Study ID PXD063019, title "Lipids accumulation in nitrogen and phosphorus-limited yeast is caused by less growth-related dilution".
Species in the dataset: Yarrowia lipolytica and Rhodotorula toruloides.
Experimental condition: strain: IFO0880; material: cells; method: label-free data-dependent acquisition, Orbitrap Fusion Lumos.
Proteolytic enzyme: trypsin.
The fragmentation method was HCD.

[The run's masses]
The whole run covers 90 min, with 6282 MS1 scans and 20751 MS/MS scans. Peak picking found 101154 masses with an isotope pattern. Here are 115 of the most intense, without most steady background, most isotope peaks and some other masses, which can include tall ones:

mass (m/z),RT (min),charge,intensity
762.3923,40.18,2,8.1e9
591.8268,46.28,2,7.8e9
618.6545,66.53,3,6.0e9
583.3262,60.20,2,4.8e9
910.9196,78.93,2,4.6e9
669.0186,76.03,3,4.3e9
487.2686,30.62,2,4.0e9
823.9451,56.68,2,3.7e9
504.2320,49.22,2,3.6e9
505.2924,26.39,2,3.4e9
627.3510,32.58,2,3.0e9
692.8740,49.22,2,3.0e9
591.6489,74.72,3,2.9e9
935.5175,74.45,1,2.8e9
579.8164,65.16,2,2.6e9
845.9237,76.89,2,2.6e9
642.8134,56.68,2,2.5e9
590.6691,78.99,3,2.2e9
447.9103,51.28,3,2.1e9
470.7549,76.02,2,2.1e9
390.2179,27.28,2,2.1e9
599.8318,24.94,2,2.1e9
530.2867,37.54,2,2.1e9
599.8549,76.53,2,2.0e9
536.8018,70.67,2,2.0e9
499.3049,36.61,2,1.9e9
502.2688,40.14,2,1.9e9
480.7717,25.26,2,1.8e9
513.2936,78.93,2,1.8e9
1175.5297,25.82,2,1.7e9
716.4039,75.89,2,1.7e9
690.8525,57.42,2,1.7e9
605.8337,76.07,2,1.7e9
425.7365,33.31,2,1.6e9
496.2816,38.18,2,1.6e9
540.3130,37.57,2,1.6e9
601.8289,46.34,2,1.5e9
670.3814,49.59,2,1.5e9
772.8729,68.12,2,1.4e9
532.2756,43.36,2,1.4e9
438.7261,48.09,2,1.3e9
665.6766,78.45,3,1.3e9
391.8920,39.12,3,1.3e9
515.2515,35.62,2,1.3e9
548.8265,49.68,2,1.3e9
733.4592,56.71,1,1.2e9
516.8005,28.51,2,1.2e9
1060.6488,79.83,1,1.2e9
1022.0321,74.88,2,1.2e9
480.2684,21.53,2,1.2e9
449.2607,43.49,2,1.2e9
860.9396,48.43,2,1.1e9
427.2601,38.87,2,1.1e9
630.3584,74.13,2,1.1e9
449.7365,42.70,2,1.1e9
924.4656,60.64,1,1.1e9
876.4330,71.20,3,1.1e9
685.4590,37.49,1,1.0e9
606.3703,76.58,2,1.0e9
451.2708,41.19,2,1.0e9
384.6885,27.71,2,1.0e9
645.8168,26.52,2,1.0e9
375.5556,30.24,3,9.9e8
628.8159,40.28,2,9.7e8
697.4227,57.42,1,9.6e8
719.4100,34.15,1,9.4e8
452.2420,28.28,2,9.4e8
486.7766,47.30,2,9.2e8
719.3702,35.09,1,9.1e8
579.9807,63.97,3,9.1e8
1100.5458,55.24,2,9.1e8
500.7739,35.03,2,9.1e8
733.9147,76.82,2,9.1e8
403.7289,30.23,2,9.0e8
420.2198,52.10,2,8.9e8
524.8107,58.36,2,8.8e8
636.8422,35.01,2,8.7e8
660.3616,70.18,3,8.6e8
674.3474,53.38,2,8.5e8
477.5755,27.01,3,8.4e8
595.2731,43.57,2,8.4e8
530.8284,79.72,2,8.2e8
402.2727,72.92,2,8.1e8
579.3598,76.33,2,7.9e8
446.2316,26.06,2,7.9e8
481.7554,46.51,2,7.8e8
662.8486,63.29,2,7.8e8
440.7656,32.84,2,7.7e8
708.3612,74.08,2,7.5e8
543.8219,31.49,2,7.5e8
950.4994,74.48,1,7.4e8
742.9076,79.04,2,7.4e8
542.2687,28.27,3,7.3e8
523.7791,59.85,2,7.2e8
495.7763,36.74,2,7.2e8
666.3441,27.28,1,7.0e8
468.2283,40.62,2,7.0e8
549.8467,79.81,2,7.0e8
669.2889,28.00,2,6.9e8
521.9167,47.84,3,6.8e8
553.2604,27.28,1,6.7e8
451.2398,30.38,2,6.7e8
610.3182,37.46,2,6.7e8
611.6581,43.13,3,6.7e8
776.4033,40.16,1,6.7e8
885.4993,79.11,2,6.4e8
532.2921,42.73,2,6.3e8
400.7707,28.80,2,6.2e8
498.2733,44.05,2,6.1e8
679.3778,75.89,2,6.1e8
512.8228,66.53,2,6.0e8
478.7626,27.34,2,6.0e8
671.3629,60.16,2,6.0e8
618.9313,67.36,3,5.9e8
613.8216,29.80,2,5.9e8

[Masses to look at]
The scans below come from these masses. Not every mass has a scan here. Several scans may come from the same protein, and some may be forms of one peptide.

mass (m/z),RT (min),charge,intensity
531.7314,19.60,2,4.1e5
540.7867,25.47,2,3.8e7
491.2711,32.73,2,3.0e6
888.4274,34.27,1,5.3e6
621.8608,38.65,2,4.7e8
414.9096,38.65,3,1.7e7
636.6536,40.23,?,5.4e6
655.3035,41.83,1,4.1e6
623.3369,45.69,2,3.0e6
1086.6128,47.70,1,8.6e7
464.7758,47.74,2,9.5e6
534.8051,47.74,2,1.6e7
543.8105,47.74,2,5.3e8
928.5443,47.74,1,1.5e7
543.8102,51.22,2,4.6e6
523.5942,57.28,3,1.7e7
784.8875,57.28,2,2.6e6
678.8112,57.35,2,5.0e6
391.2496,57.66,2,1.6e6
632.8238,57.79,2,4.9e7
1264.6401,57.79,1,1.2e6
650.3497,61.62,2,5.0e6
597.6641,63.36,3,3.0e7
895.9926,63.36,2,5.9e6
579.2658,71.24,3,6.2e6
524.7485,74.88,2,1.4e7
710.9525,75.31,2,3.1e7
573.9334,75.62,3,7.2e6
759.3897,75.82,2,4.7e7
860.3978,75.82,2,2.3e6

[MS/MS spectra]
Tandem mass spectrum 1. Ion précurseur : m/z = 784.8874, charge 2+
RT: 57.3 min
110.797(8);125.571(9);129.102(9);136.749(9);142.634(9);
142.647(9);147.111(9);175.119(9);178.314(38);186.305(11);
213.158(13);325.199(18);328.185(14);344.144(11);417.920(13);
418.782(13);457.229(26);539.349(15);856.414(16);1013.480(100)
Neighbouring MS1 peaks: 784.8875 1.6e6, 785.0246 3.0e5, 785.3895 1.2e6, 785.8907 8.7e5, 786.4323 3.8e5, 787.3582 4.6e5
Putative peptide: VLDEVPHDNLFDR
Confidence: probable, 90%
Source protein: BY PROTMAP: gi|472586386|gb|EMS23914.1| protein of chaperonin Cpn60 family [Rhodosporidium toruloides NP11] gi|647397526|emb|CDR40603.1| RHTO0S05e05380g1_1 [Rhodosporidium toruloides] (FGENESH: predicted gene_12.79, A0A0K3CM67)
What each peak is:
| m/z | ion |
|---|---|
| 175.119 | y1 |
| 213.158 | b2 |
| 328.185 | b3 |
| 344.144 | int DEV |
| 457.229 | b4 |
| 1013.480 | y8 |

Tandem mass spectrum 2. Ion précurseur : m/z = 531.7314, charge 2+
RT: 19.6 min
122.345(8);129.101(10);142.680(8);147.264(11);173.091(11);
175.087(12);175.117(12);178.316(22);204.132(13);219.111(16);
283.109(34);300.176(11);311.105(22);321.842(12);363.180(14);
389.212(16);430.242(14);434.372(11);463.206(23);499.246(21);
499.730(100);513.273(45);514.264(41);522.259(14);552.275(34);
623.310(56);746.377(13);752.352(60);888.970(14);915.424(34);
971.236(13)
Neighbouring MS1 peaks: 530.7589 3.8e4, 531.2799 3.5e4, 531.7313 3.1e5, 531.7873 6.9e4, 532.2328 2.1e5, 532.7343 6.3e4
Putative peptide: M(+15.99)YEAYGGAGK
Confidence: confident, 99%
Source protein: Alpha-mannosidase (FGENESH: predicted gene_17.6, A0A0K3CRH4)
What each peak is:
| m/z | ion |
|---|---|
| 129.101 | y1-H2O |
| 204.132 | y2 |
| 283.109 | a2 |
| 311.105 | b2 |
| 389.212 | y5 |
| 499.730 | precursor-CH4SO 2+ |
| 552.275 | y6 |
| 623.310 | y7 |
| 752.352 | y8 |

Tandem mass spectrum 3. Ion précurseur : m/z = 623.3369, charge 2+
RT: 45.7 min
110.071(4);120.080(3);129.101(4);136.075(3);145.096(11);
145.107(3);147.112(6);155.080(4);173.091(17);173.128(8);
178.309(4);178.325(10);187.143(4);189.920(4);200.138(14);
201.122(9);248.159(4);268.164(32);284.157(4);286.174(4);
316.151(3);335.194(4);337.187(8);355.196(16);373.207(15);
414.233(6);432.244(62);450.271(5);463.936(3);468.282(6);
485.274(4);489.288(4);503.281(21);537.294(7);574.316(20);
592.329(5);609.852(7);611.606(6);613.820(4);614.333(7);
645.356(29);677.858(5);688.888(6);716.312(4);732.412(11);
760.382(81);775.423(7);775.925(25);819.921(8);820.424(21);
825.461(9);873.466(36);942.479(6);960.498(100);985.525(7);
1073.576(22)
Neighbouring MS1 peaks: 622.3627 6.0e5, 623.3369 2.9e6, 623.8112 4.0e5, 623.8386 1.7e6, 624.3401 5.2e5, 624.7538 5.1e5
Putative peptide: ATISLDAAAPSTK
Confidence: confident, 99%
Source protein: Alpha-mannosidase (FGENESH: predicted gene_17.6, A0A0K3CRH4)
What each peak is:
| m/z | ion |
|---|---|
| 129.101 | y1-H2O |
| 145.096 | a2 |
| 147.112 | y1 |
| 155.080 | b2-H2O |
| 173.091 | b2 |
| 173.128 | int IS-CO |
| 201.122 | int IS |
| 248.159 | y2 |
| 268.164 | b3-H2O |
| 286.174 | b3 |
| 316.151 | int SLD |
| 335.194 | y3 |
| 355.196 | b4-H2O |
| 373.207 | b4 |
| 414.233 | y4-H2O |
| 432.244 | y4 |
| 468.282 | b5-H2O |
| 485.274 | y5-H2O |
| 503.281 | y5 |
| 537.294 | y11 2+ |
| 574.316 | y6 |
| 614.333 | precursor-H2O 2+ |
| 645.356 | y7 |
| 760.382 | y8 |
| 873.466 | y9 |
| 942.479 | y10-H2O |
| 960.498 | y10 |
| 1073.576 | y11 |

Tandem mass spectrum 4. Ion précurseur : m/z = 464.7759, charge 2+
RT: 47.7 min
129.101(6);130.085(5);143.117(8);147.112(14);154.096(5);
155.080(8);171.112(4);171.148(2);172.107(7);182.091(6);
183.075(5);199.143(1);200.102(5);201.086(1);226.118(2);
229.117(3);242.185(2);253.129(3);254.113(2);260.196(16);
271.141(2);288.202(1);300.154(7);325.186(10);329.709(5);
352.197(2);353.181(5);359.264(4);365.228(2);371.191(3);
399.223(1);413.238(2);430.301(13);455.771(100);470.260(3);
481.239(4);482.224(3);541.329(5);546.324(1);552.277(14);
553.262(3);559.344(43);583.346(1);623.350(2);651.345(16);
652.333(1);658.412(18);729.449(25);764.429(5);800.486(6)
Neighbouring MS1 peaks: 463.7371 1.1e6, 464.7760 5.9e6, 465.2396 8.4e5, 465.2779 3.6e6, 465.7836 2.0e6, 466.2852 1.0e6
Putative peptide: QAAVEAVLK
Confidence: confident, 99%
Source protein: BY PROTMAP: gi|472586386|gb|EMS23914.1| protein of chaperonin Cpn60 family [Rhodosporidium toruloides NP11] gi|647397526|emb|CDR40603.1| RHTO0S05e05380g1_1 [Rhodosporidium toruloides] (FGENESH: predicted gene_12.79, A0A0K3CM67)
What each peak is:
| m/z | ion |
|---|---|
| 129.101 | y1-H2O |
| 130.085 | y1-NH3 |
| 143.117 | int AV-CO |
| 147.112 | y1 |
| 171.112 | int AV |
| 172.107 | a2 |
| 182.091 | b2-H2O |
| 183.075 | b2-NH3 |
| 200.102 | b2 |
| 201.086 | int EA |
| 229.117 | int VE |
| 242.185 | y2-H2O |
| 253.129 | b3-H2O |
| 254.113 | b3-NH3 |
| 260.196 | y2 |
| 271.141 | b3 |
| 300.154 | int AVE |
| 329.709 | y6 2+ |
| 352.197 | b4-H2O |
| 353.181 | b4-NH3 |
| 359.264 | y3 |
| 365.228 | y7 2+ |
| 371.191 | int AAVE |
| 399.223 | int VEAV |
| 413.238 | int EAVL |
| 430.301 | y4 |
| 455.771 | precursor-H2O 2+ |
| 481.239 | b5-H2O |
| 482.224 | b5-NH3 |
| 541.329 | y5-H2O |
| 552.277 | b6-H2O |
| 553.262 | b6-NH3 |
| 559.344 | y5 |
| 651.345 | b7-H2O |
| 652.333 | b7-NH3 |
| 658.412 | y6 |
| 729.449 | y7 |
| 764.429 | b8-H2O |
| 800.486 | y8 |

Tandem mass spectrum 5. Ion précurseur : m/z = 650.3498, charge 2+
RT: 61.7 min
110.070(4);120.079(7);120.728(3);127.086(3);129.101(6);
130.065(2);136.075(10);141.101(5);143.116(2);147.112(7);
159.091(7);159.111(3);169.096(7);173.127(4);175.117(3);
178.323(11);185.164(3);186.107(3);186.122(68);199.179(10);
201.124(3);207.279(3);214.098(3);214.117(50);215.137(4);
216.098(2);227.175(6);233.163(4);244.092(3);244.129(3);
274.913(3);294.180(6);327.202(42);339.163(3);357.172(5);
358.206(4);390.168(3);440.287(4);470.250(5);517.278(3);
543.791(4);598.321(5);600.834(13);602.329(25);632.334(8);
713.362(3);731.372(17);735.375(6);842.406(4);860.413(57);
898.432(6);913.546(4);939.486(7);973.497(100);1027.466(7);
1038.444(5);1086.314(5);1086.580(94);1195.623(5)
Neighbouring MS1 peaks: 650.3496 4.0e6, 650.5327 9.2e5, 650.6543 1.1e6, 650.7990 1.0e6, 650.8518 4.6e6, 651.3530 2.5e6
Putative peptide: NVIIEQ(+0.98)PFGGPK
Confidence: confident, 99%
Source protein: BY PROTMAP: gi|472586386|gb|EMS23914.1| protein of chaperonin Cpn60 family [Rhodosporidium toruloides NP11] gi|647397526|emb|CDR40603.1| RHTO0S05e05380g1_1 [Rhodosporidium toruloides] (FGENESH: predicted gene_12.79, A0A0K3CM67)
What each peak is:
| m/z | ion |
|---|---|
| 120.079 | Imm-F |
| 129.101 | y1-H2O |
| 147.112 | y1 |
| 186.122 | a2 |
| 199.179 | int II-CO |
| 214.117 | b2 |
| 227.175 | int II |
| 327.202 | b3 |
| 358.206 | y4 |
| 440.287 | b4 |
| 543.791 | y10 2+ |
| 602.329 | y6 |
| 731.372 | y7 |
| 842.406 | y8-H2O |
| 860.413 | y8 |
| 973.497 | y9 |
| 1086.580 | y10 |

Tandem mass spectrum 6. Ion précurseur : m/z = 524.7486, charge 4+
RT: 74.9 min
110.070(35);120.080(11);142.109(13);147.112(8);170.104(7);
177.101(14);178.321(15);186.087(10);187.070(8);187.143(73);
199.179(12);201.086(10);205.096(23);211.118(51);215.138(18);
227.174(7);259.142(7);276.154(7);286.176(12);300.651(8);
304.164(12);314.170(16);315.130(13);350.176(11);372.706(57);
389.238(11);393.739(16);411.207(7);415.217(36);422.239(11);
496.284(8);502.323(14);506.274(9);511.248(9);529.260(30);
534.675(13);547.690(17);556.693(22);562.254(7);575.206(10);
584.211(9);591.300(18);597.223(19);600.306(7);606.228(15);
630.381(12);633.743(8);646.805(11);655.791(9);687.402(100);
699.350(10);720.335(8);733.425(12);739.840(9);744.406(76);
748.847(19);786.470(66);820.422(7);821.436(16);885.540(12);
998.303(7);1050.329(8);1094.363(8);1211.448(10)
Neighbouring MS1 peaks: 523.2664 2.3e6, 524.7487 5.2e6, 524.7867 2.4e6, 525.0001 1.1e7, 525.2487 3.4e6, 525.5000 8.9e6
Putative peptide: TIAENAGEEGSVVVGQLLEK with an iron(III) ion in place of three protons (+52.911 Da) (unlocalised)
Confidence: probable, 90%
Source protein: BY PROTMAP: gi|472586386|gb|EMS23914.1| protein of chaperonin Cpn60 family [Rhodosporidium toruloides NP11] gi|647397526|emb|CDR40603.1| RHTO0S05e05380g1_1 [Rhodosporidium toruloides] (FGENESH: predicted gene_12.79, A0A0K3CM67)
What each peak is:
| m/z | ion |
|---|---|
| 147.112 | y1 |
| 186.087 | int NA |
| 187.070 | int EG |
| 187.143 | a2 |
| 199.179 | int LL-CO |
| 201.086 | int AE |
| 215.138 | b2 |
| 227.174 | int LL |
| 276.154 | y2 |
| 286.176 | b3 |
| 314.170 | int IAE |
| 315.130 | int AEN |
| 389.238 | y3 |
| 393.739 | y7 2+ |
| 415.217 | b4 |
| 502.323 | y4 |
| 511.248 | b5-H2O |
| 529.260 | b5 |
| 630.381 | y5 |
| 687.402 | y6 |
| 720.335 | y13 2+ |
| 739.840 | y14-H2O 2+ |
| 748.847 | y14 2+ |
| 786.470 | y7 |
| 885.540 | y8 |
| 1094.363 | b11-H2O |

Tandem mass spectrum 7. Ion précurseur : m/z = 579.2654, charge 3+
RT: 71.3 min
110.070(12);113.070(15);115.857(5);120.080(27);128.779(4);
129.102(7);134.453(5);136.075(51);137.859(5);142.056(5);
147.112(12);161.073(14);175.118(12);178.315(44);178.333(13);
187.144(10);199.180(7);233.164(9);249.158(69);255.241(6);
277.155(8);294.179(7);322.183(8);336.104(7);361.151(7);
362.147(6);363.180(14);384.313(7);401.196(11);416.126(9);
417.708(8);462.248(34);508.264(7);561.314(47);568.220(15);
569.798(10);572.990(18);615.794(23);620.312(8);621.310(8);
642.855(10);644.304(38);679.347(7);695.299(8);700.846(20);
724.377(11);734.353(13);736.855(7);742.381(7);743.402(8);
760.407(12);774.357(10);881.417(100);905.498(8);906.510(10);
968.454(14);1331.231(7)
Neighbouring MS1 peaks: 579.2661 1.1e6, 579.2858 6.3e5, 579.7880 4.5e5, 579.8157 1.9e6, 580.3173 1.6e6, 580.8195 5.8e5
Putative peptide: GMM(+15.99)LGPSWTNHWFR
Confidence: probable, 90%
Other contenders: GM(+15.99)MLGPSWTNHWFR (unlikely, 5%)
Source protein: Alpha-mannosidase (FGENESH: predicted gene_17.6, A0A0K3CRH4)
What each peak is (top candidate):
| m/z | ion |
|---|---|
| 110.070 | Imm-H |
| 120.080 | Imm-F |
| 161.073 | a2 |
| 175.118 | y1 |
| 322.183 | y2 |
| 336.104 | b3 |
| 508.264 | y3 |
| 615.794 | y9 2+ |
| 644.304 | y10 2+ |
| 700.846 | y11 2+ |
| 774.357 | y12 2+ |

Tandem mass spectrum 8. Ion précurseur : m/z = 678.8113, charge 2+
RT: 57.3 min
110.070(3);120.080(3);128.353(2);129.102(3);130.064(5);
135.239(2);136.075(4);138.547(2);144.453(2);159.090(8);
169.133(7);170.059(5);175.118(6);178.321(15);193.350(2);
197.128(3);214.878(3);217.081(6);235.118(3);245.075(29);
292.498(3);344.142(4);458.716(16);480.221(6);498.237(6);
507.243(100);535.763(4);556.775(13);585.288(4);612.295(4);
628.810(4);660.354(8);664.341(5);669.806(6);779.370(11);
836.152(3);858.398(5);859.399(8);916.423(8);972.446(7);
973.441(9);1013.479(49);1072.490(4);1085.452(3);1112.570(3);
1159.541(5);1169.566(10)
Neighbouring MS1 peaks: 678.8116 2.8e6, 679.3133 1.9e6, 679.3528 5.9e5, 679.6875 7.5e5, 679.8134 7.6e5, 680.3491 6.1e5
Relative to scan 1, this peptide measures about 212.15 Da lighter. Shared peaks include that scan's y1 and y8. Moved by the same mass: that scan's b4 to 245.075 (b2 here).
Putative peptide: DEVPHDNLFDR
Confidence: confident, 99%
Source protein: BY PROTMAP: gi|472586386|gb|EMS23914.1| protein of chaperonin Cpn60 family [Rhodosporidium toruloides NP11] gi|647397526|emb|CDR40603.1| RHTO0S05e05380g1_1 [Rhodosporidium toruloides] (FGENESH: predicted gene_12.79, A0A0K3CM67)
What each peak is:
| m/z | ion |
|---|---|
| 110.070 | Imm-H |
| 120.080 | Imm-F |
| 169.133 | int VP-CO |
| 175.118 | y1 |
| 197.128 | int VP |
| 217.081 | a2 |
| 235.118 | int PH |
| 245.075 | b2 |
| 344.142 | b3 |
| 458.716 | y7 2+ |
| 480.221 | int HDNL |
| 498.237 | y8-H2O 2+ |
| 507.243 | y8 2+ |
| 556.775 | y9 2+ |
| 612.295 | y10-H2O 2+ |
| 664.341 | y5 |
| 669.806 | precursor-H2O 2+ |
| 779.370 | y6 |
| 916.423 | y7 |
| 1013.479 | y8 |

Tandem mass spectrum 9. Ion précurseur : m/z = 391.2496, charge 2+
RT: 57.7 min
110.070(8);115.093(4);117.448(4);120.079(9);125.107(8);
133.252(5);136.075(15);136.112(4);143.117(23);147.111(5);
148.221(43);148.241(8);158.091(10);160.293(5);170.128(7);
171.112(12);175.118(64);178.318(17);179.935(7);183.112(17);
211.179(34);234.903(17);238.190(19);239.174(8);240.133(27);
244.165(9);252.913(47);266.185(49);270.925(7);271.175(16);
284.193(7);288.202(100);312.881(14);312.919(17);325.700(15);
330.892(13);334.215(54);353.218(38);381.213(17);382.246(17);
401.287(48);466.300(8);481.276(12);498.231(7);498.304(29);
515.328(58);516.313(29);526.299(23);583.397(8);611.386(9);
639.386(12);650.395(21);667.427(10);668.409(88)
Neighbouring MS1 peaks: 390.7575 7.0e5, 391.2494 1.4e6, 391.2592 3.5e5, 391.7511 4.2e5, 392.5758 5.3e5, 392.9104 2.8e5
Putative peptide: LGIN(-17.03)IIR
Confidence: likely, 70%
Source protein: BY PROTMAP: gi|472586386|gb|EMS23914.1| protein of chaperonin Cpn60 family [Rhodosporidium toruloides NP11] gi|647397526|emb|CDR40603.1| RHTO0S05e05380g1_1 [Rhodosporidium toruloides] (FGENESH: predicted gene_12.79, A0A0K3CM67), if the peptide is right
What each peak is:
| m/z | ion |
|---|---|
| 143.117 | a2 |
| 158.091 | y1-NH3 |
| 171.112 | b2 |
| 175.118 | y1 |
| 266.185 | b3-H2O |
| 271.175 | y2-NH3 |
| 284.193 | b3 |
| 288.202 | y2 |
| 353.218 | a4 |
| 381.213 | b4 |
| 382.246 | precursor-H2O 2+ |
| 401.287 | y3 |
| 481.276 | y4-NH3 |
| 498.304 | y4 |
| 611.386 | y5 |
| 668.409 | y6 |

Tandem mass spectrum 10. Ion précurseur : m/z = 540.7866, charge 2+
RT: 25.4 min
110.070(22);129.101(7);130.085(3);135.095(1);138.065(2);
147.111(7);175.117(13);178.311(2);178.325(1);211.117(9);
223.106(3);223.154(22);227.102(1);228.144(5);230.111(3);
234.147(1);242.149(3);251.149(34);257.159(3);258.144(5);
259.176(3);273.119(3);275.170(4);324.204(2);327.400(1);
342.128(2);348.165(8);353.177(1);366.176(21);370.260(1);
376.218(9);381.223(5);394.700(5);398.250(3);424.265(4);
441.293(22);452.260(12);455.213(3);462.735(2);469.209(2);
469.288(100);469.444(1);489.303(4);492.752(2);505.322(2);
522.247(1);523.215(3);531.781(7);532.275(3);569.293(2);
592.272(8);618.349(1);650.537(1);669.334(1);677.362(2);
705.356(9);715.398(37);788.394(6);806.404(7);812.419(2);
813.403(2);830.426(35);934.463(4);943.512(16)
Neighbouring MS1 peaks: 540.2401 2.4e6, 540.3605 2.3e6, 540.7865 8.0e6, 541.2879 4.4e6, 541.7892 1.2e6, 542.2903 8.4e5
Putative peptide: HLDPEITQK
Confidence: confident, 99%
Source protein: RHTO0S14e03840g1_1 (RHTO0S_14e03840g, A0A061BKB6)
What each peak is:
| m/z | ion |
|---|---|
| 110.070 | Imm-H |
| 129.101 | y1-H2O |
| 130.085 | y1-NH3 |
| 147.111 | y1 |
| 223.154 | a2 |
| 227.102 | int PE |
| 230.111 | int TQ |
| 251.149 | b2 |
| 257.159 | y2-H2O |
| 258.144 | y2-NH3 |
| 275.170 | y2 |
| 342.128 | int DPE |
| 348.165 | b3-H2O |
| 353.177 | b6 2+ |
| 366.176 | b3 |
| 376.218 | y3 |
| 394.700 | b7-H2O 2+ |
| 455.213 | int LDPE |
| 489.303 | y4 |
| 531.781 | precursor-H2O 2+ |
| 532.275 | precursor-NH3 2+ |
| 569.293 | int PEITQ |
| 592.272 | b5 |
| 618.349 | y5 |
| 677.362 | a6 |
| 705.356 | b6 |
| 715.398 | y6 |
| 788.394 | b7-H2O |
| 806.404 | b7 |
| 812.419 | y7-H2O |
| 813.403 | y7-NH3 |
| 830.426 | y7 |
| 934.463 | b8 |
| 943.512 | y8 |

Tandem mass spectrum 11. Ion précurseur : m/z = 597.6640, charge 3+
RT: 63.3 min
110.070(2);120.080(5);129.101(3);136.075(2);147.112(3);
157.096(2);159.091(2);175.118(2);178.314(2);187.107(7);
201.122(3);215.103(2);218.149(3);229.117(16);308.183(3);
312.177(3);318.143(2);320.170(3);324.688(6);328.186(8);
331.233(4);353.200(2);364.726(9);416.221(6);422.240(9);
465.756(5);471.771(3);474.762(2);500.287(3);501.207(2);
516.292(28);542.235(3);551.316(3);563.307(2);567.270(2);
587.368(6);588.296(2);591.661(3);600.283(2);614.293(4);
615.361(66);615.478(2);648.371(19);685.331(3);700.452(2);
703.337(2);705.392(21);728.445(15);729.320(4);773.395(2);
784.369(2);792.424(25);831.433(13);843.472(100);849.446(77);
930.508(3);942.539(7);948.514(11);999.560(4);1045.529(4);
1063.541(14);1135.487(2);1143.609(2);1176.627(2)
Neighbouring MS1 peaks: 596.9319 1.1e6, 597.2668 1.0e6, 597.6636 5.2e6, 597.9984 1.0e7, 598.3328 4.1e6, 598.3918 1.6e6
Putative peptide: RYPVVLDVGSGPGYLAK
Confidence: confident, 99%
Source protein: RHTO0S14e03840g1_1 (RHTO0S_14e03840g, A0A061BKB6)
What each peak is:
| m/z | ion |
|---|---|
| 129.101 | y1-H2O |
| 136.075 | Imm-Y |
| 147.112 | y1 |
| 157.096 | int VG |
| 187.107 | int DV-CO |
| 201.122 | y2-NH3 |
| 215.103 | int DV |
| 218.149 | y2 |
| 229.117 | int LD |
| 308.183 | b5 2+ |
| 318.143 | int PGY |
| 320.170 | b2 |
| 324.688 | y6 2+ |
| 328.186 | int VLD |
| 331.233 | y3 |
| 353.200 | y7 2+ |
| 364.726 | b6 2+ |
| 416.221 | y9-H2O 2+ |
| 422.240 | b7 2+ |
| 465.756 | y10-H2O 2+ |
| 471.771 | b8 2+ |
| 474.762 | y10 2+ |
| 500.287 | b9 2+ |
| 516.292 | b4 |
| 551.316 | y5 |
| 563.307 | b11-H2O 2+ |
| 587.368 | a5 |
| 591.661 | precursor-H2O 3+ |
| 615.361 | b5 |
| 648.371 | y6 |
| 700.452 | a6 |
| 705.392 | y7 |
| 728.445 | b6 |
| 792.424 | y8 |
| 831.433 | y9-H2O |
| 843.472 | b7 |
| 849.446 | y9 |
| 930.508 | y10-H2O |
| 942.539 | b8 |
| 948.514 | y10 |
| 999.560 | b9 |
| 1045.529 | y11-H2O |
| 1063.541 | y11 |
| 1143.609 | b11 |
| 1176.627 | y12 |

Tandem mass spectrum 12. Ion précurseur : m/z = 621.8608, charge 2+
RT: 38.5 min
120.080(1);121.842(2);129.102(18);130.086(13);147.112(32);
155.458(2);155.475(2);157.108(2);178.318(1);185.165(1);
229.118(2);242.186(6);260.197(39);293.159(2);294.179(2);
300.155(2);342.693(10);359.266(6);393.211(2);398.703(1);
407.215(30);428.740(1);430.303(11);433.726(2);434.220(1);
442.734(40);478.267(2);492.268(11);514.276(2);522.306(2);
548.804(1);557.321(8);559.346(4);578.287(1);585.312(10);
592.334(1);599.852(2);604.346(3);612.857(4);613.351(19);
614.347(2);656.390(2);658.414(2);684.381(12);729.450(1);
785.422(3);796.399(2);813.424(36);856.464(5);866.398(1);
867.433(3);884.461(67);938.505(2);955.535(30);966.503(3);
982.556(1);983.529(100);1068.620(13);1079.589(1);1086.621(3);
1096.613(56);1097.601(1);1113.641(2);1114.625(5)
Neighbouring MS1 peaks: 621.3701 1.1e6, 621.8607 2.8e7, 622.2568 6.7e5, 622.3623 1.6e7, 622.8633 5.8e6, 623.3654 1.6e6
Against scan 4, this peptide measures about 314.17 Da heavier. The peaks in common include that scan's y1, y2, y3, y4, y5, y6 and y7. Shifted by that mass: scan 4's b2 to 514.276 (b5 here), b3 to 585.312 (b6 here).
Putative peptide: RGTQAAVEAVLK
Confidence: confident, 99%
Source protein: BY PROTMAP: gi|472586386|gb|EMS23914.1| protein of chaperonin Cpn60 family [Rhodosporidium toruloides NP11] gi|647397526|emb|CDR40603.1| RHTO0S05e05380g1_1 [Rhodosporidium toruloides] (FGENESH: predicted gene_12.79, A0A0K3CM67)
What each peak is:
| m/z | ion |
|---|---|
| 129.102 | y1-H2O |
| 130.086 | y1-NH3 |
| 147.112 | y1 |
| 229.118 | int VE |
| 242.186 | y2-H2O |
| 260.197 | y2 |
| 293.159 | b6 2+ |
| 300.155 | int AVE |
| 342.693 | b7 2+ |
| 359.266 | y3 |
| 398.703 | b8-NH3 2+ |
| 407.215 | b8 2+ |
| 430.303 | y4 |
| 433.726 | b9-H2O 2+ |
| 434.220 | b9-NH3 2+ |
| 442.734 | b9 2+ |
| 492.268 | b10 2+ |
| 514.276 | b5 |
| 559.346 | y5 |
| 585.312 | b6 |
| 612.857 | precursor-H2O 2+ |
| 613.351 | precursor-NH3 2+ |
| 656.390 | a7 |
| 658.414 | y6 |
| 684.381 | b7 |
| 729.450 | y7 |
| 796.399 | b8-NH3 |
| 813.424 | b8 |
| 856.464 | a9 |
| 867.433 | b9-NH3 |
| 884.461 | b9 |
| 955.535 | a10 |
| 966.503 | b10-NH3 |
| 983.529 | b10 |
| 1068.620 | a11 |
| 1079.589 | b11-NH3 |
| 1086.621 | y11 |
| 1096.613 | b11 |

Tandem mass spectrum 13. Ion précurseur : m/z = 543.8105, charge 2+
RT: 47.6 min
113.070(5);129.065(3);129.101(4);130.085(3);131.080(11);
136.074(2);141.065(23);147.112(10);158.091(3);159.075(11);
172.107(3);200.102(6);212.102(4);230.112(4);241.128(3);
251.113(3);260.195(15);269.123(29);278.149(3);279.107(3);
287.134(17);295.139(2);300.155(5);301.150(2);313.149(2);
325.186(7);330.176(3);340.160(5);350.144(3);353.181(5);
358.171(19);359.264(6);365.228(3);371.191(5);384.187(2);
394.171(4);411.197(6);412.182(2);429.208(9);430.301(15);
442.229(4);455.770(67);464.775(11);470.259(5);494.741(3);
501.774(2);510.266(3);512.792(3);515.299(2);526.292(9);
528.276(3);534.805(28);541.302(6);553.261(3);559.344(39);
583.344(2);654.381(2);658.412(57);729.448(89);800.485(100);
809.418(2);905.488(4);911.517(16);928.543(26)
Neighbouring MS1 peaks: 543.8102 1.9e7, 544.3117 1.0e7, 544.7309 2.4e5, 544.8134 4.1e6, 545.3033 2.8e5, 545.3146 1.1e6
Against scan 12, this peptide measures about 156.10 Da lighter. Recurring here: scan 12's y1, y2, y3, y4, y5, y6 and y7. Shifted by that mass: that scan's b5 to 358.171 (b4 here), b6 to 429.208 (b5 here), b7 to 528.276 (b6 here).
Putative peptide: GTQAAVEAVLK
Confidence: confident, 99%
Source protein: BY PROTMAP: gi|472586386|gb|EMS23914.1| protein of chaperonin Cpn60 family [Rhodosporidium toruloides NP11] gi|647397526|emb|CDR40603.1| RHTO0S05e05380g1_1 [Rhodosporidium toruloides] (FGENESH: predicted gene_12.79, A0A0K3CM67)
What each peak is:
| m/z | ion |
|---|---|
| 129.101 | y1-H2O |
| 130.085 | y1-NH3 |
| 131.080 | a2 |
| 141.065 | b2-H2O |
| 147.112 | y1 |
| 159.075 | b2 |
| 172.107 | int QA-CO |
| 200.102 | int QA |
| 212.102 | int TQ-H2O |
| 230.112 | int TQ |
| 260.195 | y2 |
| 269.123 | b3-H2O |
| 287.134 | b3 |
| 300.155 | int AVE |
| 301.150 | int TQA |
| 330.176 | a4 |
| 340.160 | b4-H2O |
| 358.171 | b4 |
| 359.264 | y3 |
| 365.228 | y7 2+ |
| 371.191 | int AAVE |
| 411.197 | b5-H2O |
| 412.182 | b5-NH3 |
| 429.208 | b5 |
| 430.301 | y4 |
| 455.770 | y9-H2O 2+ |
| 464.775 | y9 2+ |
| 510.266 | b6-H2O |
| 515.299 | y10 2+ |
| 528.276 | b6 |
| 534.805 | precursor-H2O 2+ |
| 559.344 | y5 |
| 658.412 | y6 |
| 729.448 | y7 |
| 800.485 | y8 |
| 809.418 | b9-H2O |
| 911.517 | y9-NH3 |
| 928.543 | y9 |

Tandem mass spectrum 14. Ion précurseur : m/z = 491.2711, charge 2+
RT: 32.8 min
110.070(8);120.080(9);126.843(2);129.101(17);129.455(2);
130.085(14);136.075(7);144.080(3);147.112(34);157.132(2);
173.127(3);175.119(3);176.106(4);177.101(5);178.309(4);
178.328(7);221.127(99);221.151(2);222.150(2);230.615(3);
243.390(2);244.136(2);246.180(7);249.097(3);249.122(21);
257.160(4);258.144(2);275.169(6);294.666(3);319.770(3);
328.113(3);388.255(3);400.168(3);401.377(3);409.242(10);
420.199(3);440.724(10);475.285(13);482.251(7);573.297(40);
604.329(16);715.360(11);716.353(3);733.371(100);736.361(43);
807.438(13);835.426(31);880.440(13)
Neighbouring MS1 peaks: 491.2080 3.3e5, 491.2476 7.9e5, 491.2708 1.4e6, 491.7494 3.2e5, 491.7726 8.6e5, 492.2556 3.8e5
Putative peptide: SRLTDYVK
Confidence: possible, 50%
Source protein: RHTO0S14e03840g1_1 (RHTO0S_14e03840g, A0A061BKB6), if the peptide is right
What each peak is:
| m/z | ion |
|---|---|
| 129.101 | y1-H2O |
| 130.085 | y1-NH3 |
| 136.075 | Imm-Y |
| 147.112 | y1 |
| 221.127 | b4-NH3 2+ |
| 244.136 | b2 |
| 246.180 | y2 |
| 409.242 | y3 |
| 573.297 | b5 |
| 736.361 | b6 |
| 835.426 | b7 |
Apparently also in the isolation window: TFEESLQK (2+), giving b2 249.122, y2 275.169, y3 388.255, y4 475.285, y5 604.329, y6 733.371, y7 880.440

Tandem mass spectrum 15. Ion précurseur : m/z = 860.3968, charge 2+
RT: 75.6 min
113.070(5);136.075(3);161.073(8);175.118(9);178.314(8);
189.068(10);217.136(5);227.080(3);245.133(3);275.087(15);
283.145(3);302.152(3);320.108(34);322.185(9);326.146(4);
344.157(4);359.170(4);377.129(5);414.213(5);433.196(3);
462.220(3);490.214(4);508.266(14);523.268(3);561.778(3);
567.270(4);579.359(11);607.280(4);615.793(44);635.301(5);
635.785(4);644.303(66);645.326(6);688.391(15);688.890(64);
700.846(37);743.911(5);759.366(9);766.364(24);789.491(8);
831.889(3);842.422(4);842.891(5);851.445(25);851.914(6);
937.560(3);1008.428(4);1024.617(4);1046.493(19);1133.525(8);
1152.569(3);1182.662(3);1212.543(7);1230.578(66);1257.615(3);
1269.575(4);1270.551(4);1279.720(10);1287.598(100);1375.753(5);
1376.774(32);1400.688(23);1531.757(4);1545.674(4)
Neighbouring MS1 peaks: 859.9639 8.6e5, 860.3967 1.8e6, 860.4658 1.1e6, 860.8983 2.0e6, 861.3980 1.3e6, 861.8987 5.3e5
Against scan 7, this peptide measures about 16.00 Da lighter. Shared peaks include that scan's y1, y2, y3, y9 2+, y10 2+ and y11 2+. Shifted by that mass, divided by the ion's charge: scan 7's b3 to 320.108, y12 2+ to 766.364.
Putative peptide: GMMLGPSWTNHWFR
Confidence: confident, 99%
Source protein: Alpha-mannosidase (FGENESH: predicted gene_17.6, A0A0K3CRH4)
What each peak is:
| m/z | ion |
|---|---|
| 161.073 | a2 |
| 175.118 | y1 |
| 189.068 | b2 |
| 217.136 | int ML-CO |
| 245.133 | int ML |
| 302.152 | int MLG |
| 320.108 | b3 |
| 322.185 | y2 |
| 433.196 | b4 |
| 462.220 | a5 |
| 490.214 | b5 |
| 508.266 | y3 |
| 567.270 | y8 2+ |
| 607.280 | y9-NH3 2+ |
| 615.793 | y9 2+ |
| 635.301 | y10-H2O 2+ |
| 635.785 | y10-NH3 2+ |
| 644.303 | y10 2+ |
| 645.326 | y4 |
| 700.846 | y11 2+ |
| 759.366 | y5 |
| 766.364 | y12 2+ |
| 831.889 | y13 2+ |
| 1046.493 | y7 |
| 1133.525 | y8 |
| 1230.578 | y9 |
| 1287.598 | y10 |
| 1400.688 | y11 |
| 1545.674 | b13 |

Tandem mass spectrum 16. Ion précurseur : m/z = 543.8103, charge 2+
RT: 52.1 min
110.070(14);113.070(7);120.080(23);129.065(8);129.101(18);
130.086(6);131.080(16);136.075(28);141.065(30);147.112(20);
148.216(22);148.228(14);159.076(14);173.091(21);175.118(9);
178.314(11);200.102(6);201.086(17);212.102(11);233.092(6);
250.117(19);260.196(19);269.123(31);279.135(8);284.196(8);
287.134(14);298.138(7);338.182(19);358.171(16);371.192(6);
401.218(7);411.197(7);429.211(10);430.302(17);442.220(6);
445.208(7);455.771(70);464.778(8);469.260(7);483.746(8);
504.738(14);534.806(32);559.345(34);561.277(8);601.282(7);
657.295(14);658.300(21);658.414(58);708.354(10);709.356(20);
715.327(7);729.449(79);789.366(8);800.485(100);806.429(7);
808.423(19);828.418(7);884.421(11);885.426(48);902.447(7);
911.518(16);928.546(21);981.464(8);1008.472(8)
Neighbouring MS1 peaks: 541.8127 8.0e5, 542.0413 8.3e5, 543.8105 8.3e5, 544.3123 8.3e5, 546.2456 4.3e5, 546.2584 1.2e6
Same precursor as scan 13, but 5 min later. Recurring here: scan 13's y2, y4, y5, y6, y7, y8, y9 and y9 2+.
Putative peptide: GTQAAVEAVLK
Confidence: confident, 99%
Source protein: BY PROTMAP: gi|472586386|gb|EMS23914.1| protein of chaperonin Cpn60 family [Rhodosporidium toruloides NP11] gi|647397526|emb|CDR40603.1| RHTO0S05e05380g1_1 [Rhodosporidium toruloides] (FGENESH: predicted gene_12.79, A0A0K3CM67)
What each peak is:
| m/z | ion |
|---|---|
| 129.101 | y1-H2O |
| 130.086 | y1-NH3 |
| 131.080 | a2 |
| 141.065 | b2-H2O |
| 147.112 | y1 |
| 159.076 | b2 |
| 173.091 | int EA-CO |
| 200.102 | int QA |
| 201.086 | int EA |
| 260.196 | y2 |
| 269.123 | b3-H2O |
| 284.196 | int AVL |
| 287.134 | b3 |
| 358.171 | b4 |
| 371.192 | int AAVE |
| 411.197 | b5-H2O |
| 429.211 | b5 |
| 430.302 | y4 |
| 455.771 | y9-H2O 2+ |
| 464.778 | y9 2+ |
| 534.806 | precursor-H2O 2+ |
| 559.345 | y5 |
| 658.414 | y6 |
| 729.449 | y7 |
| 800.485 | y8 |
| 911.518 | y9-NH3 |
| 928.546 | y9 |

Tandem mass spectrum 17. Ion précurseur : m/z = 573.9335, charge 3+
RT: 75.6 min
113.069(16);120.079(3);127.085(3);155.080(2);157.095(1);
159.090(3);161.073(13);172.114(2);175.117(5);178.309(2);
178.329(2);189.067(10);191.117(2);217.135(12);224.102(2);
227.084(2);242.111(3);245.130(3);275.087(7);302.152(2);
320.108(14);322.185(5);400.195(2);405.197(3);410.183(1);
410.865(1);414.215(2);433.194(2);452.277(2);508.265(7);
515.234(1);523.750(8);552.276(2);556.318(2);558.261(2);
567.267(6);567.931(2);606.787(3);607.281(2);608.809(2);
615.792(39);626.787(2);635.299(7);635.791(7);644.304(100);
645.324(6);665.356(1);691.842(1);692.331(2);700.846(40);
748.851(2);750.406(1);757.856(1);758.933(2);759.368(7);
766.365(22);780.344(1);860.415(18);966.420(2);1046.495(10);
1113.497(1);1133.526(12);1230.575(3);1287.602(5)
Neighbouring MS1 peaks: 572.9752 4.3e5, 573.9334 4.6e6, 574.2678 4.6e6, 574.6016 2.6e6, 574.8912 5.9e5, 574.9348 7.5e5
Same neutral mass as scan 15, in a different charge state and at about the same time. Recurring here: that scan's y8, y8 2+, y9, y9 2+, y10, y10 2+, y11 2+ and y12 2+.
Putative peptide: GMMLGPSWTNHWFR
Confidence: confident, 99%
Source protein: Alpha-mannosidase (FGENESH: predicted gene_17.6, A0A0K3CRH4)
What each peak is:
| m/z | ion |
|---|---|
| 120.079 | Imm-F |
| 127.085 | int GP-CO |
| 155.080 | int GP |
| 159.090 | Imm-W |
| 161.073 | a2 |
| 175.117 | y1 |
| 189.067 | b2 |
| 217.135 | int ML-CO |
| 224.102 | int GPS-H2O |
| 242.111 | int GPS |
| 245.130 | int ML |
| 302.152 | int MLG |
| 320.108 | b3 |
| 322.185 | y2 |
| 405.197 | a4 |
| 433.194 | b4 |
| 508.265 | y3 |
| 515.234 | y7-NH3 2+ |
| 523.750 | y7 2+ |
| 558.261 | y8-H2O 2+ |
| 567.267 | y8 2+ |
| 567.931 | precursor-H2O 3+ |
| 606.787 | y9-H2O 2+ |
| 607.281 | y9-NH3 2+ |
| 615.792 | y9 2+ |
| 635.299 | y10-H2O 2+ |
| 635.791 | y10-NH3 2+ |
| 644.304 | y10 2+ |
| 645.324 | y4 |
| 691.842 | y11-H2O 2+ |
| 692.331 | y11-NH3 2+ |
| 700.846 | y11 2+ |
| 757.856 | y12-NH3 2+ |
| 759.368 | y5 |
| 766.365 | y12 2+ |
| 860.415 | y6 |
| 1046.495 | y7 |
| 1133.526 | y8 |
| 1230.575 | y9 |
| 1287.602 | y10 |

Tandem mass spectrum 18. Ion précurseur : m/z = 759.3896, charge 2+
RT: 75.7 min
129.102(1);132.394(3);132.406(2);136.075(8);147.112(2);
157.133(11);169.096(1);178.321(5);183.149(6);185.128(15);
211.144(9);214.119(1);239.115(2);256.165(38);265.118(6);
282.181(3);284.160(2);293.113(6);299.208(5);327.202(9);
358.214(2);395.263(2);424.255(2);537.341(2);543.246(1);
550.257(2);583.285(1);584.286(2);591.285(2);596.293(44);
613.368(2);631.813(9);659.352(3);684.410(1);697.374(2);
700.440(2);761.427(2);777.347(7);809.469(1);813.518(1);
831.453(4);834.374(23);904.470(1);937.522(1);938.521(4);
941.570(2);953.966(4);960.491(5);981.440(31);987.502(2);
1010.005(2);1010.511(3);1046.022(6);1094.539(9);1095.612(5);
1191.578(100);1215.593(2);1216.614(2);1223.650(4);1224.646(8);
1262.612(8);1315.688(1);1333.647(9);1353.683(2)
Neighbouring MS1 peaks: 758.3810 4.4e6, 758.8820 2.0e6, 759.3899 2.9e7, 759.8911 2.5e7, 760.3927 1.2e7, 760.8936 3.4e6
Putative peptide: ALAAPLFGGEEWTR
Confidence: confident, 99%
Source protein: Alpha-mannosidase (FGENESH: predicted gene_17.6, A0A0K3CRH4)
What each peak is:
| m/z | ion |
|---|---|
| 157.133 | a2 |
| 169.096 | int AP |
| 183.149 | int PL-CO |
| 185.128 | b2 |
| 211.144 | int PL |
| 256.165 | b3 |
| 282.181 | int APL |
| 299.208 | a4 |
| 327.202 | b4 |
| 358.214 | int PLF |
| 424.255 | b5 |
| 537.341 | b6 |
| 591.285 | y4 |
| 596.293 | y10 2+ |
| 631.813 | y11 2+ |
| 684.410 | b7 |
| 777.347 | y6 |
| 834.374 | y7 |
| 981.440 | y8 |
| 1094.539 | y9 |
| 1191.578 | y10 |
| 1262.612 | y11 |
| 1333.647 | y12 |

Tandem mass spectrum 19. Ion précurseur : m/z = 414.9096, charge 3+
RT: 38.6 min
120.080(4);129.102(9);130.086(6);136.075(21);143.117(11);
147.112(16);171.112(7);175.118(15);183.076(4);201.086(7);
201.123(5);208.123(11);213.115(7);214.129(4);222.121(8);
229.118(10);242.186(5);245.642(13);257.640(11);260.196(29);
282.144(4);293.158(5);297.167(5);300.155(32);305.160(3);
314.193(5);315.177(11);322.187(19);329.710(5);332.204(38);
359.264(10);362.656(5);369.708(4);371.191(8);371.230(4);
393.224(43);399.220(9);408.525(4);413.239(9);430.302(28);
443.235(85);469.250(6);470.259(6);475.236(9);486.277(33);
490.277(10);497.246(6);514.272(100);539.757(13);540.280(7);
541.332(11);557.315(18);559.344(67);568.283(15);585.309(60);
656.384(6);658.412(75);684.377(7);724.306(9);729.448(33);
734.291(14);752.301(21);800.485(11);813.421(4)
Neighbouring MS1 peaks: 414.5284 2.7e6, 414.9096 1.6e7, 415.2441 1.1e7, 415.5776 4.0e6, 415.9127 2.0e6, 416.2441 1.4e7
Same neutral mass as scan 12, at another charge and at about the same time. Recurring here: that scan's b8, y1, y2, y3, y4, y5, y6 and y7.
Putative peptide: RGTQAAVEAVLK
Confidence: confident, 99%
Source protein: BY PROTMAP: gi|472586386|gb|EMS23914.1| protein of chaperonin Cpn60 family [Rhodosporidium toruloides NP11] gi|647397526|emb|CDR40603.1| RHTO0S05e05380g1_1 [Rhodosporidium toruloides] (FGENESH: predicted gene_12.79, A0A0K3CM67)
What each peak is:
| m/z | ion |
|---|---|
| 129.102 | y1-H2O |
| 130.086 | y1-NH3 |
| 143.117 | int AV-CO |
| 147.112 | y1 |
| 171.112 | int AV |
| 183.076 | int EA-H2O |
| 201.086 | int EA |
| 201.123 | int VE-CO |
| 213.115 | b4-H2O 2+ |
| 214.129 | b2 |
| 222.121 | b4 2+ |
| 229.118 | int VE |
| 242.186 | y2-H2O |
| 257.640 | b5 2+ |
| 260.196 | y2 |
| 282.144 | int AVE-H2O |
| 293.158 | b6 2+ |
| 297.167 | b3-H2O |
| 300.155 | int AVE |
| 315.177 | b3 |
| 329.710 | y6 2+ |
| 359.264 | y3 |
| 371.191 | int AAVE |
| 399.220 | int VEAV |
| 413.239 | int EAVL |
| 430.302 | y4 |
| 443.235 | b4 |
| 486.277 | a5 |
| 497.246 | b5-NH3 |
| 514.272 | b5 |
| 541.332 | y5-H2O |
| 557.315 | a6 |
| 559.344 | y5 |
| 568.283 | b6-NH3 |
| 585.309 | b6 |
| 656.384 | a7 |
| 658.412 | y6 |
| 684.377 | b7 |
| 729.448 | y7 |
| 800.485 | y8 |
| 813.421 | b8 |

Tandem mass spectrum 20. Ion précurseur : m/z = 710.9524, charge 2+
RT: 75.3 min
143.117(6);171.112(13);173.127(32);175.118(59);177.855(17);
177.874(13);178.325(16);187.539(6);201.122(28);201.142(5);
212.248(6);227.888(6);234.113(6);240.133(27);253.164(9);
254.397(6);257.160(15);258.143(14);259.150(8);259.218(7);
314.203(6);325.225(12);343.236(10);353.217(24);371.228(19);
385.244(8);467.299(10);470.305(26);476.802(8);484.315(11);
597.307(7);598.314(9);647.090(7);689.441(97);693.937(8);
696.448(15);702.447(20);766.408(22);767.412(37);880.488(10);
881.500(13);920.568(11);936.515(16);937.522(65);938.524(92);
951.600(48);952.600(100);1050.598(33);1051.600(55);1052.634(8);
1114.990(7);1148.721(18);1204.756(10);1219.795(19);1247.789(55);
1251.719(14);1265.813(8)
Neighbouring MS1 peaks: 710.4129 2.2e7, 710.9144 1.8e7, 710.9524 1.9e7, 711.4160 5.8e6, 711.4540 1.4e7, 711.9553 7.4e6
Putative peptide: no confident match
Part of the spectrum fits: VASIIGIGIAYAGSK (2+), giving b2 171.112, b3 258.143, b4 371.228, b5 484.315, y8 766.408, y10 936.515

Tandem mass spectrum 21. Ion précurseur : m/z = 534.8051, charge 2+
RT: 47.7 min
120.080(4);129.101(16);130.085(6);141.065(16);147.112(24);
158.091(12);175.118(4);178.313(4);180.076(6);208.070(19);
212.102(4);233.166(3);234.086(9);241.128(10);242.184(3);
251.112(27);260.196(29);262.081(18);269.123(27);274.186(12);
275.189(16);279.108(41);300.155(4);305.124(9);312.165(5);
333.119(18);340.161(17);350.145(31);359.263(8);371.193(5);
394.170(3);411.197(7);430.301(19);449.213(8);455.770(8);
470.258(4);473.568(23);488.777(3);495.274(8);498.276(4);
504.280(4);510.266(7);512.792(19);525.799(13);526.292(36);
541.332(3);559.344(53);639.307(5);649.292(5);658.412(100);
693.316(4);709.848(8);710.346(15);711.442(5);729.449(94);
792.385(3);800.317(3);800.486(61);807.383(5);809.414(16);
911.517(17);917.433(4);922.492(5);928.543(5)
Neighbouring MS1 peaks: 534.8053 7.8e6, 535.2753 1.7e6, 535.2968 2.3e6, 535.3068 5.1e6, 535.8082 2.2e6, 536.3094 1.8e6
Compared with scan 16, this peptide measures about 18.01 Da lighter. The peaks in common include scan 16's y1, y2, y4, y5, y6, y7, y8 and y9. Shifted by that mass: scan 16's b2 to 141.065, b3 to 269.123, b4 to 340.161, b5 to 411.197.
Putative peptide: GT(-18.01)QAAVEAVLK
Confidence: probable, 90%
Source protein: BY PROTMAP: gi|472586386|gb|EMS23914.1| protein of chaperonin Cpn60 family [Rhodosporidium toruloides NP11] gi|647397526|emb|CDR40603.1| RHTO0S05e05380g1_1 [Rhodosporidium toruloides] (FGENESH: predicted gene_12.79, A0A0K3CM67)
What each peak is:
| m/z | ion |
|---|---|
| 129.101 | y1-H2O |
| 130.085 | y1-NH3 |
| 141.065 | b2 |
| 147.112 | y1 |
| 212.102 | int T(-18.01)Q |
| 241.128 | a3 |
| 242.184 | y2-H2O |
| 251.112 | b3-H2O |
| 260.196 | y2 |
| 269.123 | b3 |
| 300.155 | int AVE |
| 312.165 | a4 |
| 340.161 | b4 |
| 359.263 | y3 |
| 371.193 | int AAVE |
| 394.170 | b5-NH3 |
| 411.197 | b5 |
| 430.301 | y4 |
| 455.770 | y9-H2O 2+ |
| 510.266 | b6 |
| 525.799 | precursor-H2O 2+ |
| 526.292 | precursor-NH3 2+ |
| 541.332 | y5-H2O |
| 559.344 | y5 |
| 639.307 | b7 |
| 658.412 | y6 |
| 693.316 | b8-NH3 |
| 710.346 | b8 |
| 711.442 | y7-H2O |
| 729.449 | y7 |
| 792.385 | b9-NH3 |
| 800.486 | y8 |
| 809.414 | b9 |
| 911.517 | y9-NH3 |
| 922.492 | b10 |
| 928.543 | y9 |

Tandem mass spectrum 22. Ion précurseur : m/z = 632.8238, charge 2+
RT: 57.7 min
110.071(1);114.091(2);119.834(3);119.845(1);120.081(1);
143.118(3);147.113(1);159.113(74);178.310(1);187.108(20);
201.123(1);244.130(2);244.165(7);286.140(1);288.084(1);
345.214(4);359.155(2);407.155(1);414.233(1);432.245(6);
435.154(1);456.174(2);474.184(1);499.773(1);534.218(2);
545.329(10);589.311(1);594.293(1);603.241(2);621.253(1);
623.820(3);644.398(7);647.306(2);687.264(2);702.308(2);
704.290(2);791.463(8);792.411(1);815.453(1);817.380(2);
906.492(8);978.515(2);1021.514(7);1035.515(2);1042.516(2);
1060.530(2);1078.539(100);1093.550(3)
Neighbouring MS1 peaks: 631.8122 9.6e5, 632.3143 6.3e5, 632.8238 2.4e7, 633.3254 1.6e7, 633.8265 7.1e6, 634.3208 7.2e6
Putative peptide: SVGDDFVLSTPK
Confidence: confident, 99%
Source protein: Alpha-mannosidase (FGENESH: predicted gene_17.6, A0A0K3CRH4)
What each peak is:
| m/z | ion |
|---|---|
| 120.081 | Imm-F |
| 147.113 | y1 |
| 159.113 | a2 |
| 187.108 | b2 |
| 201.123 | int LS |
| 244.130 | b3 |
| 244.165 | y2 |
| 286.140 | int STP |
| 288.084 | int GDD |
| 345.214 | y3 |
| 359.155 | b4 |
| 414.233 | y4-H2O |
| 432.245 | y4 |
| 435.154 | int GDDF |
| 456.174 | b5-H2O |
| 474.184 | b5 |
| 545.329 | y5 |
| 589.311 | y11 2+ |
| 603.241 | b6-H2O |
| 621.253 | b6 |
| 623.820 | precursor-H2O 2+ |
| 644.398 | y6 |
| 702.308 | b7-H2O |
| 791.463 | y7 |
| 906.492 | y8 |
| 1021.514 | y9 |
| 1060.530 | y10-H2O |
| 1078.539 | y10 |

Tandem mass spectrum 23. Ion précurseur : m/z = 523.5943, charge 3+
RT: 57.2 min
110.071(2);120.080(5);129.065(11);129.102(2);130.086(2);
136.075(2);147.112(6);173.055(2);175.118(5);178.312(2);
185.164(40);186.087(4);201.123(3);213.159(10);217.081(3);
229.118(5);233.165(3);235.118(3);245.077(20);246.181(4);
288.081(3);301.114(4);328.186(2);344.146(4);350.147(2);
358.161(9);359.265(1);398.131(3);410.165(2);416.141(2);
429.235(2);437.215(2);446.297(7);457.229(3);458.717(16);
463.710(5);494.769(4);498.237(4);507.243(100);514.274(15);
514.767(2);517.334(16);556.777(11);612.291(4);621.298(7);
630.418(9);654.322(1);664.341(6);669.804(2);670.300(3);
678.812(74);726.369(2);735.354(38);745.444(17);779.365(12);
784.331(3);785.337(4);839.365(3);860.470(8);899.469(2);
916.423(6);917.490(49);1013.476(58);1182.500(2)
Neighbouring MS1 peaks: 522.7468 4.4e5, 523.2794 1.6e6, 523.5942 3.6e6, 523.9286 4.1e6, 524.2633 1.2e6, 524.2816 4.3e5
The same neutral mass as scan 1, at another charge and at about the same time. Recurring here: scan 1's b2, b3, b4, y1 and y8.
Putative peptide: VLDEVPHDNLFDR
Confidence: confident, 99%
Source protein: BY PROTMAP: gi|472586386|gb|EMS23914.1| protein of chaperonin Cpn60 family [Rhodosporidium toruloides NP11] gi|647397526|emb|CDR40603.1| RHTO0S05e05380g1_1 [Rhodosporidium toruloides] (FGENESH: predicted gene_12.79, A0A0K3CM67)
What each peak is:
| m/z | ion |
|---|---|
| 110.071 | Imm-H |
| 120.080 | Imm-F |
| 175.118 | y1 |
| 185.164 | a2 |
| 201.123 | int LD-CO |
| 213.159 | b2 |
| 217.081 | int DE-CO |
| 229.118 | int LD |
| 235.118 | int PH |
| 245.077 | int DE |
| 328.186 | b3 |
| 344.146 | int DEV |
| 350.147 | int PHD |
| 358.161 | int LDE |
| 429.235 | a4 |
| 437.215 | y3 |
| 457.229 | b4 |
| 458.717 | y7 2+ |
| 498.237 | y8-H2O 2+ |
| 507.243 | y8 2+ |
| 556.777 | y9 2+ |
| 612.291 | y10-H2O 2+ |
| 621.298 | y10 2+ |
| 664.341 | y5 |
| 669.804 | y11-H2O 2+ |
| 670.300 | y11-NH3 2+ |
| 678.812 | y11 2+ |
| 735.354 | y12 2+ |
| 779.365 | y6 |
| 916.423 | y7 |
| 1013.476 | y8 |
Apparently also in the isolation window: GAGDDLASLVK (2+), giving b2 129.065, y1 147.112, b3 186.087, y2 246.181, b4 301.114, y3 359.265, b5 416.141, y4 446.297, y5 517.334, y6 630.418, y7 745.444, y8 860.470, y9 917.490

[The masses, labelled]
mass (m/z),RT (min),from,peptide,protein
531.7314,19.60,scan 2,M(+15.99)YEAYGGAGK,Alpha-mannosidase (A0A0K3CRH4)
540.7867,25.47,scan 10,HLDPEITQK,RHTO0S14e03840g1_1 (A0A061BKB6)
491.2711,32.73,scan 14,SRLTDYVK (only a guess),"RHTO0S14e03840g1_1 (A0A061BKB6), if the peptide is right"
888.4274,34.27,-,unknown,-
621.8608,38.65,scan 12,RGTQAAVEAVLK,BY PROTMAP: gi|472586386|gb|EMS23914.1| protein of chaperonin Cpn60 family [Rhodosporidium toruloides NP11] gi|647397526|emb|CDR40603.1| RHTO0S05e05380g1_1 [Rhodosporidium toruloides] (A0A0K3CM67)
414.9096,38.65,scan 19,RGTQAAVEAVLK,BY PROTMAP: gi|472586386|gb|EMS23914.1| protein of chaperonin Cpn60 family [Rhodosporidium toruloides NP11] gi|647397526|emb|CDR40603.1| RHTO0S05e05380g1_1 [Rhodosporidium toruloides] (A0A0K3CM67)
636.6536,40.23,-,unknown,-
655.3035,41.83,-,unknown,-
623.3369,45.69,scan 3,ATISLDAAAPSTK,Alpha-mannosidase (A0A0K3CRH4)
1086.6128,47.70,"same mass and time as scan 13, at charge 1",GTQAAVEAVLK,BY PROTMAP: gi|472586386|gb|EMS23914.1| protein of chaperonin Cpn60 family [Rhodosporidium toruloides NP11] gi|647397526|emb|CDR40603.1| RHTO0S05e05380g1_1 [Rhodosporidium toruloides] (A0A0K3CM67)
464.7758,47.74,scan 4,QAAVEAVLK,BY PROTMAP: gi|472586386|gb|EMS23914.1| protein of chaperonin Cpn60 family [Rhodosporidium toruloides NP11] gi|647397526|emb|CDR40603.1| RHTO0S05e05380g1_1 [Rhodosporidium toruloides] (A0A0K3CM67)
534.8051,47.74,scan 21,GT(-18.01)QAAVEAVLK,BY PROTMAP: gi|472586386|gb|EMS23914.1| protein of chaperonin Cpn60 family [Rhodosporidium toruloides NP11] gi|647397526|emb|CDR40603.1| RHTO0S05e05380g1_1 [Rhodosporidium toruloides] (A0A0K3CM67)
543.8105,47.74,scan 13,GTQAAVEAVLK,BY PROTMAP: gi|472586386|gb|EMS23914.1| protein of chaperonin Cpn60 family [Rhodosporidium toruloides NP11] gi|647397526|emb|CDR40603.1| RHTO0S05e05380g1_1 [Rhodosporidium toruloides] (A0A0K3CM67)
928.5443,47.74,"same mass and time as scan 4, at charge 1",QAAVEAVLK,BY PROTMAP: gi|472586386|gb|EMS23914.1| protein of chaperonin Cpn60 family [Rhodosporidium toruloides NP11] gi|647397526|emb|CDR40603.1| RHTO0S05e05380g1_1 [Rhodosporidium toruloides] (A0A0K3CM67)
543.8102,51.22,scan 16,GTQAAVEAVLK,BY PROTMAP: gi|472586386|gb|EMS23914.1| protein of chaperonin Cpn60 family [Rhodosporidium toruloides NP11] gi|647397526|emb|CDR40603.1| RHTO0S05e05380g1_1 [Rhodosporidium toruloides] (A0A0K3CM67)
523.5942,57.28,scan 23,VLDEVPHDNLFDR,BY PROTMAP: gi|472586386|gb|EMS23914.1| protein of chaperonin Cpn60 family [Rhodosporidium toruloides NP11] gi|647397526|emb|CDR40603.1| RHTO0S05e05380g1_1 [Rhodosporidium toruloides] (A0A0K3CM67)
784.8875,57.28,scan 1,VLDEVPHDNLFDR,BY PROTMAP: gi|472586386|gb|EMS23914.1| protein of chaperonin Cpn60 family [Rhodosporidium toruloides NP11] gi|647397526|emb|CDR40603.1| RHTO0S05e05380g1_1 [Rhodosporidium toruloides] (A0A0K3CM67)
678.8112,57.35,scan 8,DEVPHDNLFDR,BY PROTMAP: gi|472586386|gb|EMS23914.1| protein of chaperonin Cpn60 family [Rhodosporidium toruloides NP11] gi|647397526|emb|CDR40603.1| RHTO0S05e05380g1_1 [Rhodosporidium toruloides] (A0A0K3CM67)
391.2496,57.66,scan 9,LGIN(-17.03)IIR (uncertain),"BY PROTMAP: gi|472586386|gb|EMS23914.1| protein of chaperonin Cpn60 family [Rhodosporidium toruloides NP11] gi|647397526|emb|CDR40603.1| RHTO0S05e05380g1_1 [Rhodosporidium toruloides] (A0A0K3CM67), if the peptide is right"
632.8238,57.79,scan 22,SVGDDFVLSTPK,Alpha-mannosidase (A0A0K3CRH4)
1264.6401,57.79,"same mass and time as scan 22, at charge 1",SVGDDFVLSTPK,Alpha-mannosidase (A0A0K3CRH4)
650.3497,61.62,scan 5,NVIIEQ(+0.98)PFGGPK,BY PROTMAP: gi|472586386|gb|EMS23914.1| protein of chaperonin Cpn60 family [Rhodosporidium toruloides NP11] gi|647397526|emb|CDR40603.1| RHTO0S05e05380g1_1 [Rhodosporidium toruloides] (A0A0K3CM67)
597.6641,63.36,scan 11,RYPVVLDVGSGPGYLAK,RHTO0S14e03840g1_1 (A0A061BKB6)
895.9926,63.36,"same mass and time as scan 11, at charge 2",RYPVVLDVGSGPGYLAK,RHTO0S14e03840g1_1 (A0A061BKB6)
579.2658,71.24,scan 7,GMM(+15.99)LGPSWTNHWFR (site uncertain),Alpha-mannosidase (A0A0K3CRH4)
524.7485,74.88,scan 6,"TIAENAGEEGSVVVGQLLEK plus an iron(III) ion in place of three protons (+52.911 Da), site not determined",BY PROTMAP: gi|472586386|gb|EMS23914.1| protein of chaperonin Cpn60 family [Rhodosporidium toruloides NP11] gi|647397526|emb|CDR40603.1| RHTO0S05e05380g1_1 [Rhodosporidium toruloides] (A0A0K3CM67)
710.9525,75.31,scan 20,unknown,-
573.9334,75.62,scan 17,GMMLGPSWTNHWFR,Alpha-mannosidase (A0A0K3CRH4)
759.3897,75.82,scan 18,ALAAPLFGGEEWTR,Alpha-mannosidase (A0A0K3CRH4)
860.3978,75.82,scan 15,GMMLGPSWTNHWFR,Alpha-mannosidase (A0A0K3CRH4)

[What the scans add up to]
- Scans 1, 4, 5, 6, 8, 12, 13, 16, 19, 21 and 23: 7 peptides of BY PROTMAP: gi|472586386|gb|EMS23914.1| protein of chaperonin Cpn60 family [Rhodosporidium toruloides NP11] gi|647397526|emb|CDR40603.1| RHTO0S05e05380g1_1 [Rhodosporidium toruloides] (FGENESH: predicted gene_12.79, A0A0K3CM67). These scans cover residues 60-71, 141-152, 449-461 and 478-497 of its 575 residues. Scan 9 may belong here too.
- Scans 2, 3, 7, 15, 17, 18 and 22: 5 peptides of Alpha-mannosidase (FGENESH: predicted gene_17.6, A0A0K3CRH4). These scans cover residues 88-101, 260-273, 764-775, 865-877 and 1075-1084 of its 1145 residues.
- Scans 10 and 11: 2 peptides of RHTO0S14e03840g1_1 (RHTO0S_14e03840g, A0A061BKB6). These scans cover residues 83-108 of its 341 residues. Scan 14 may belong here too.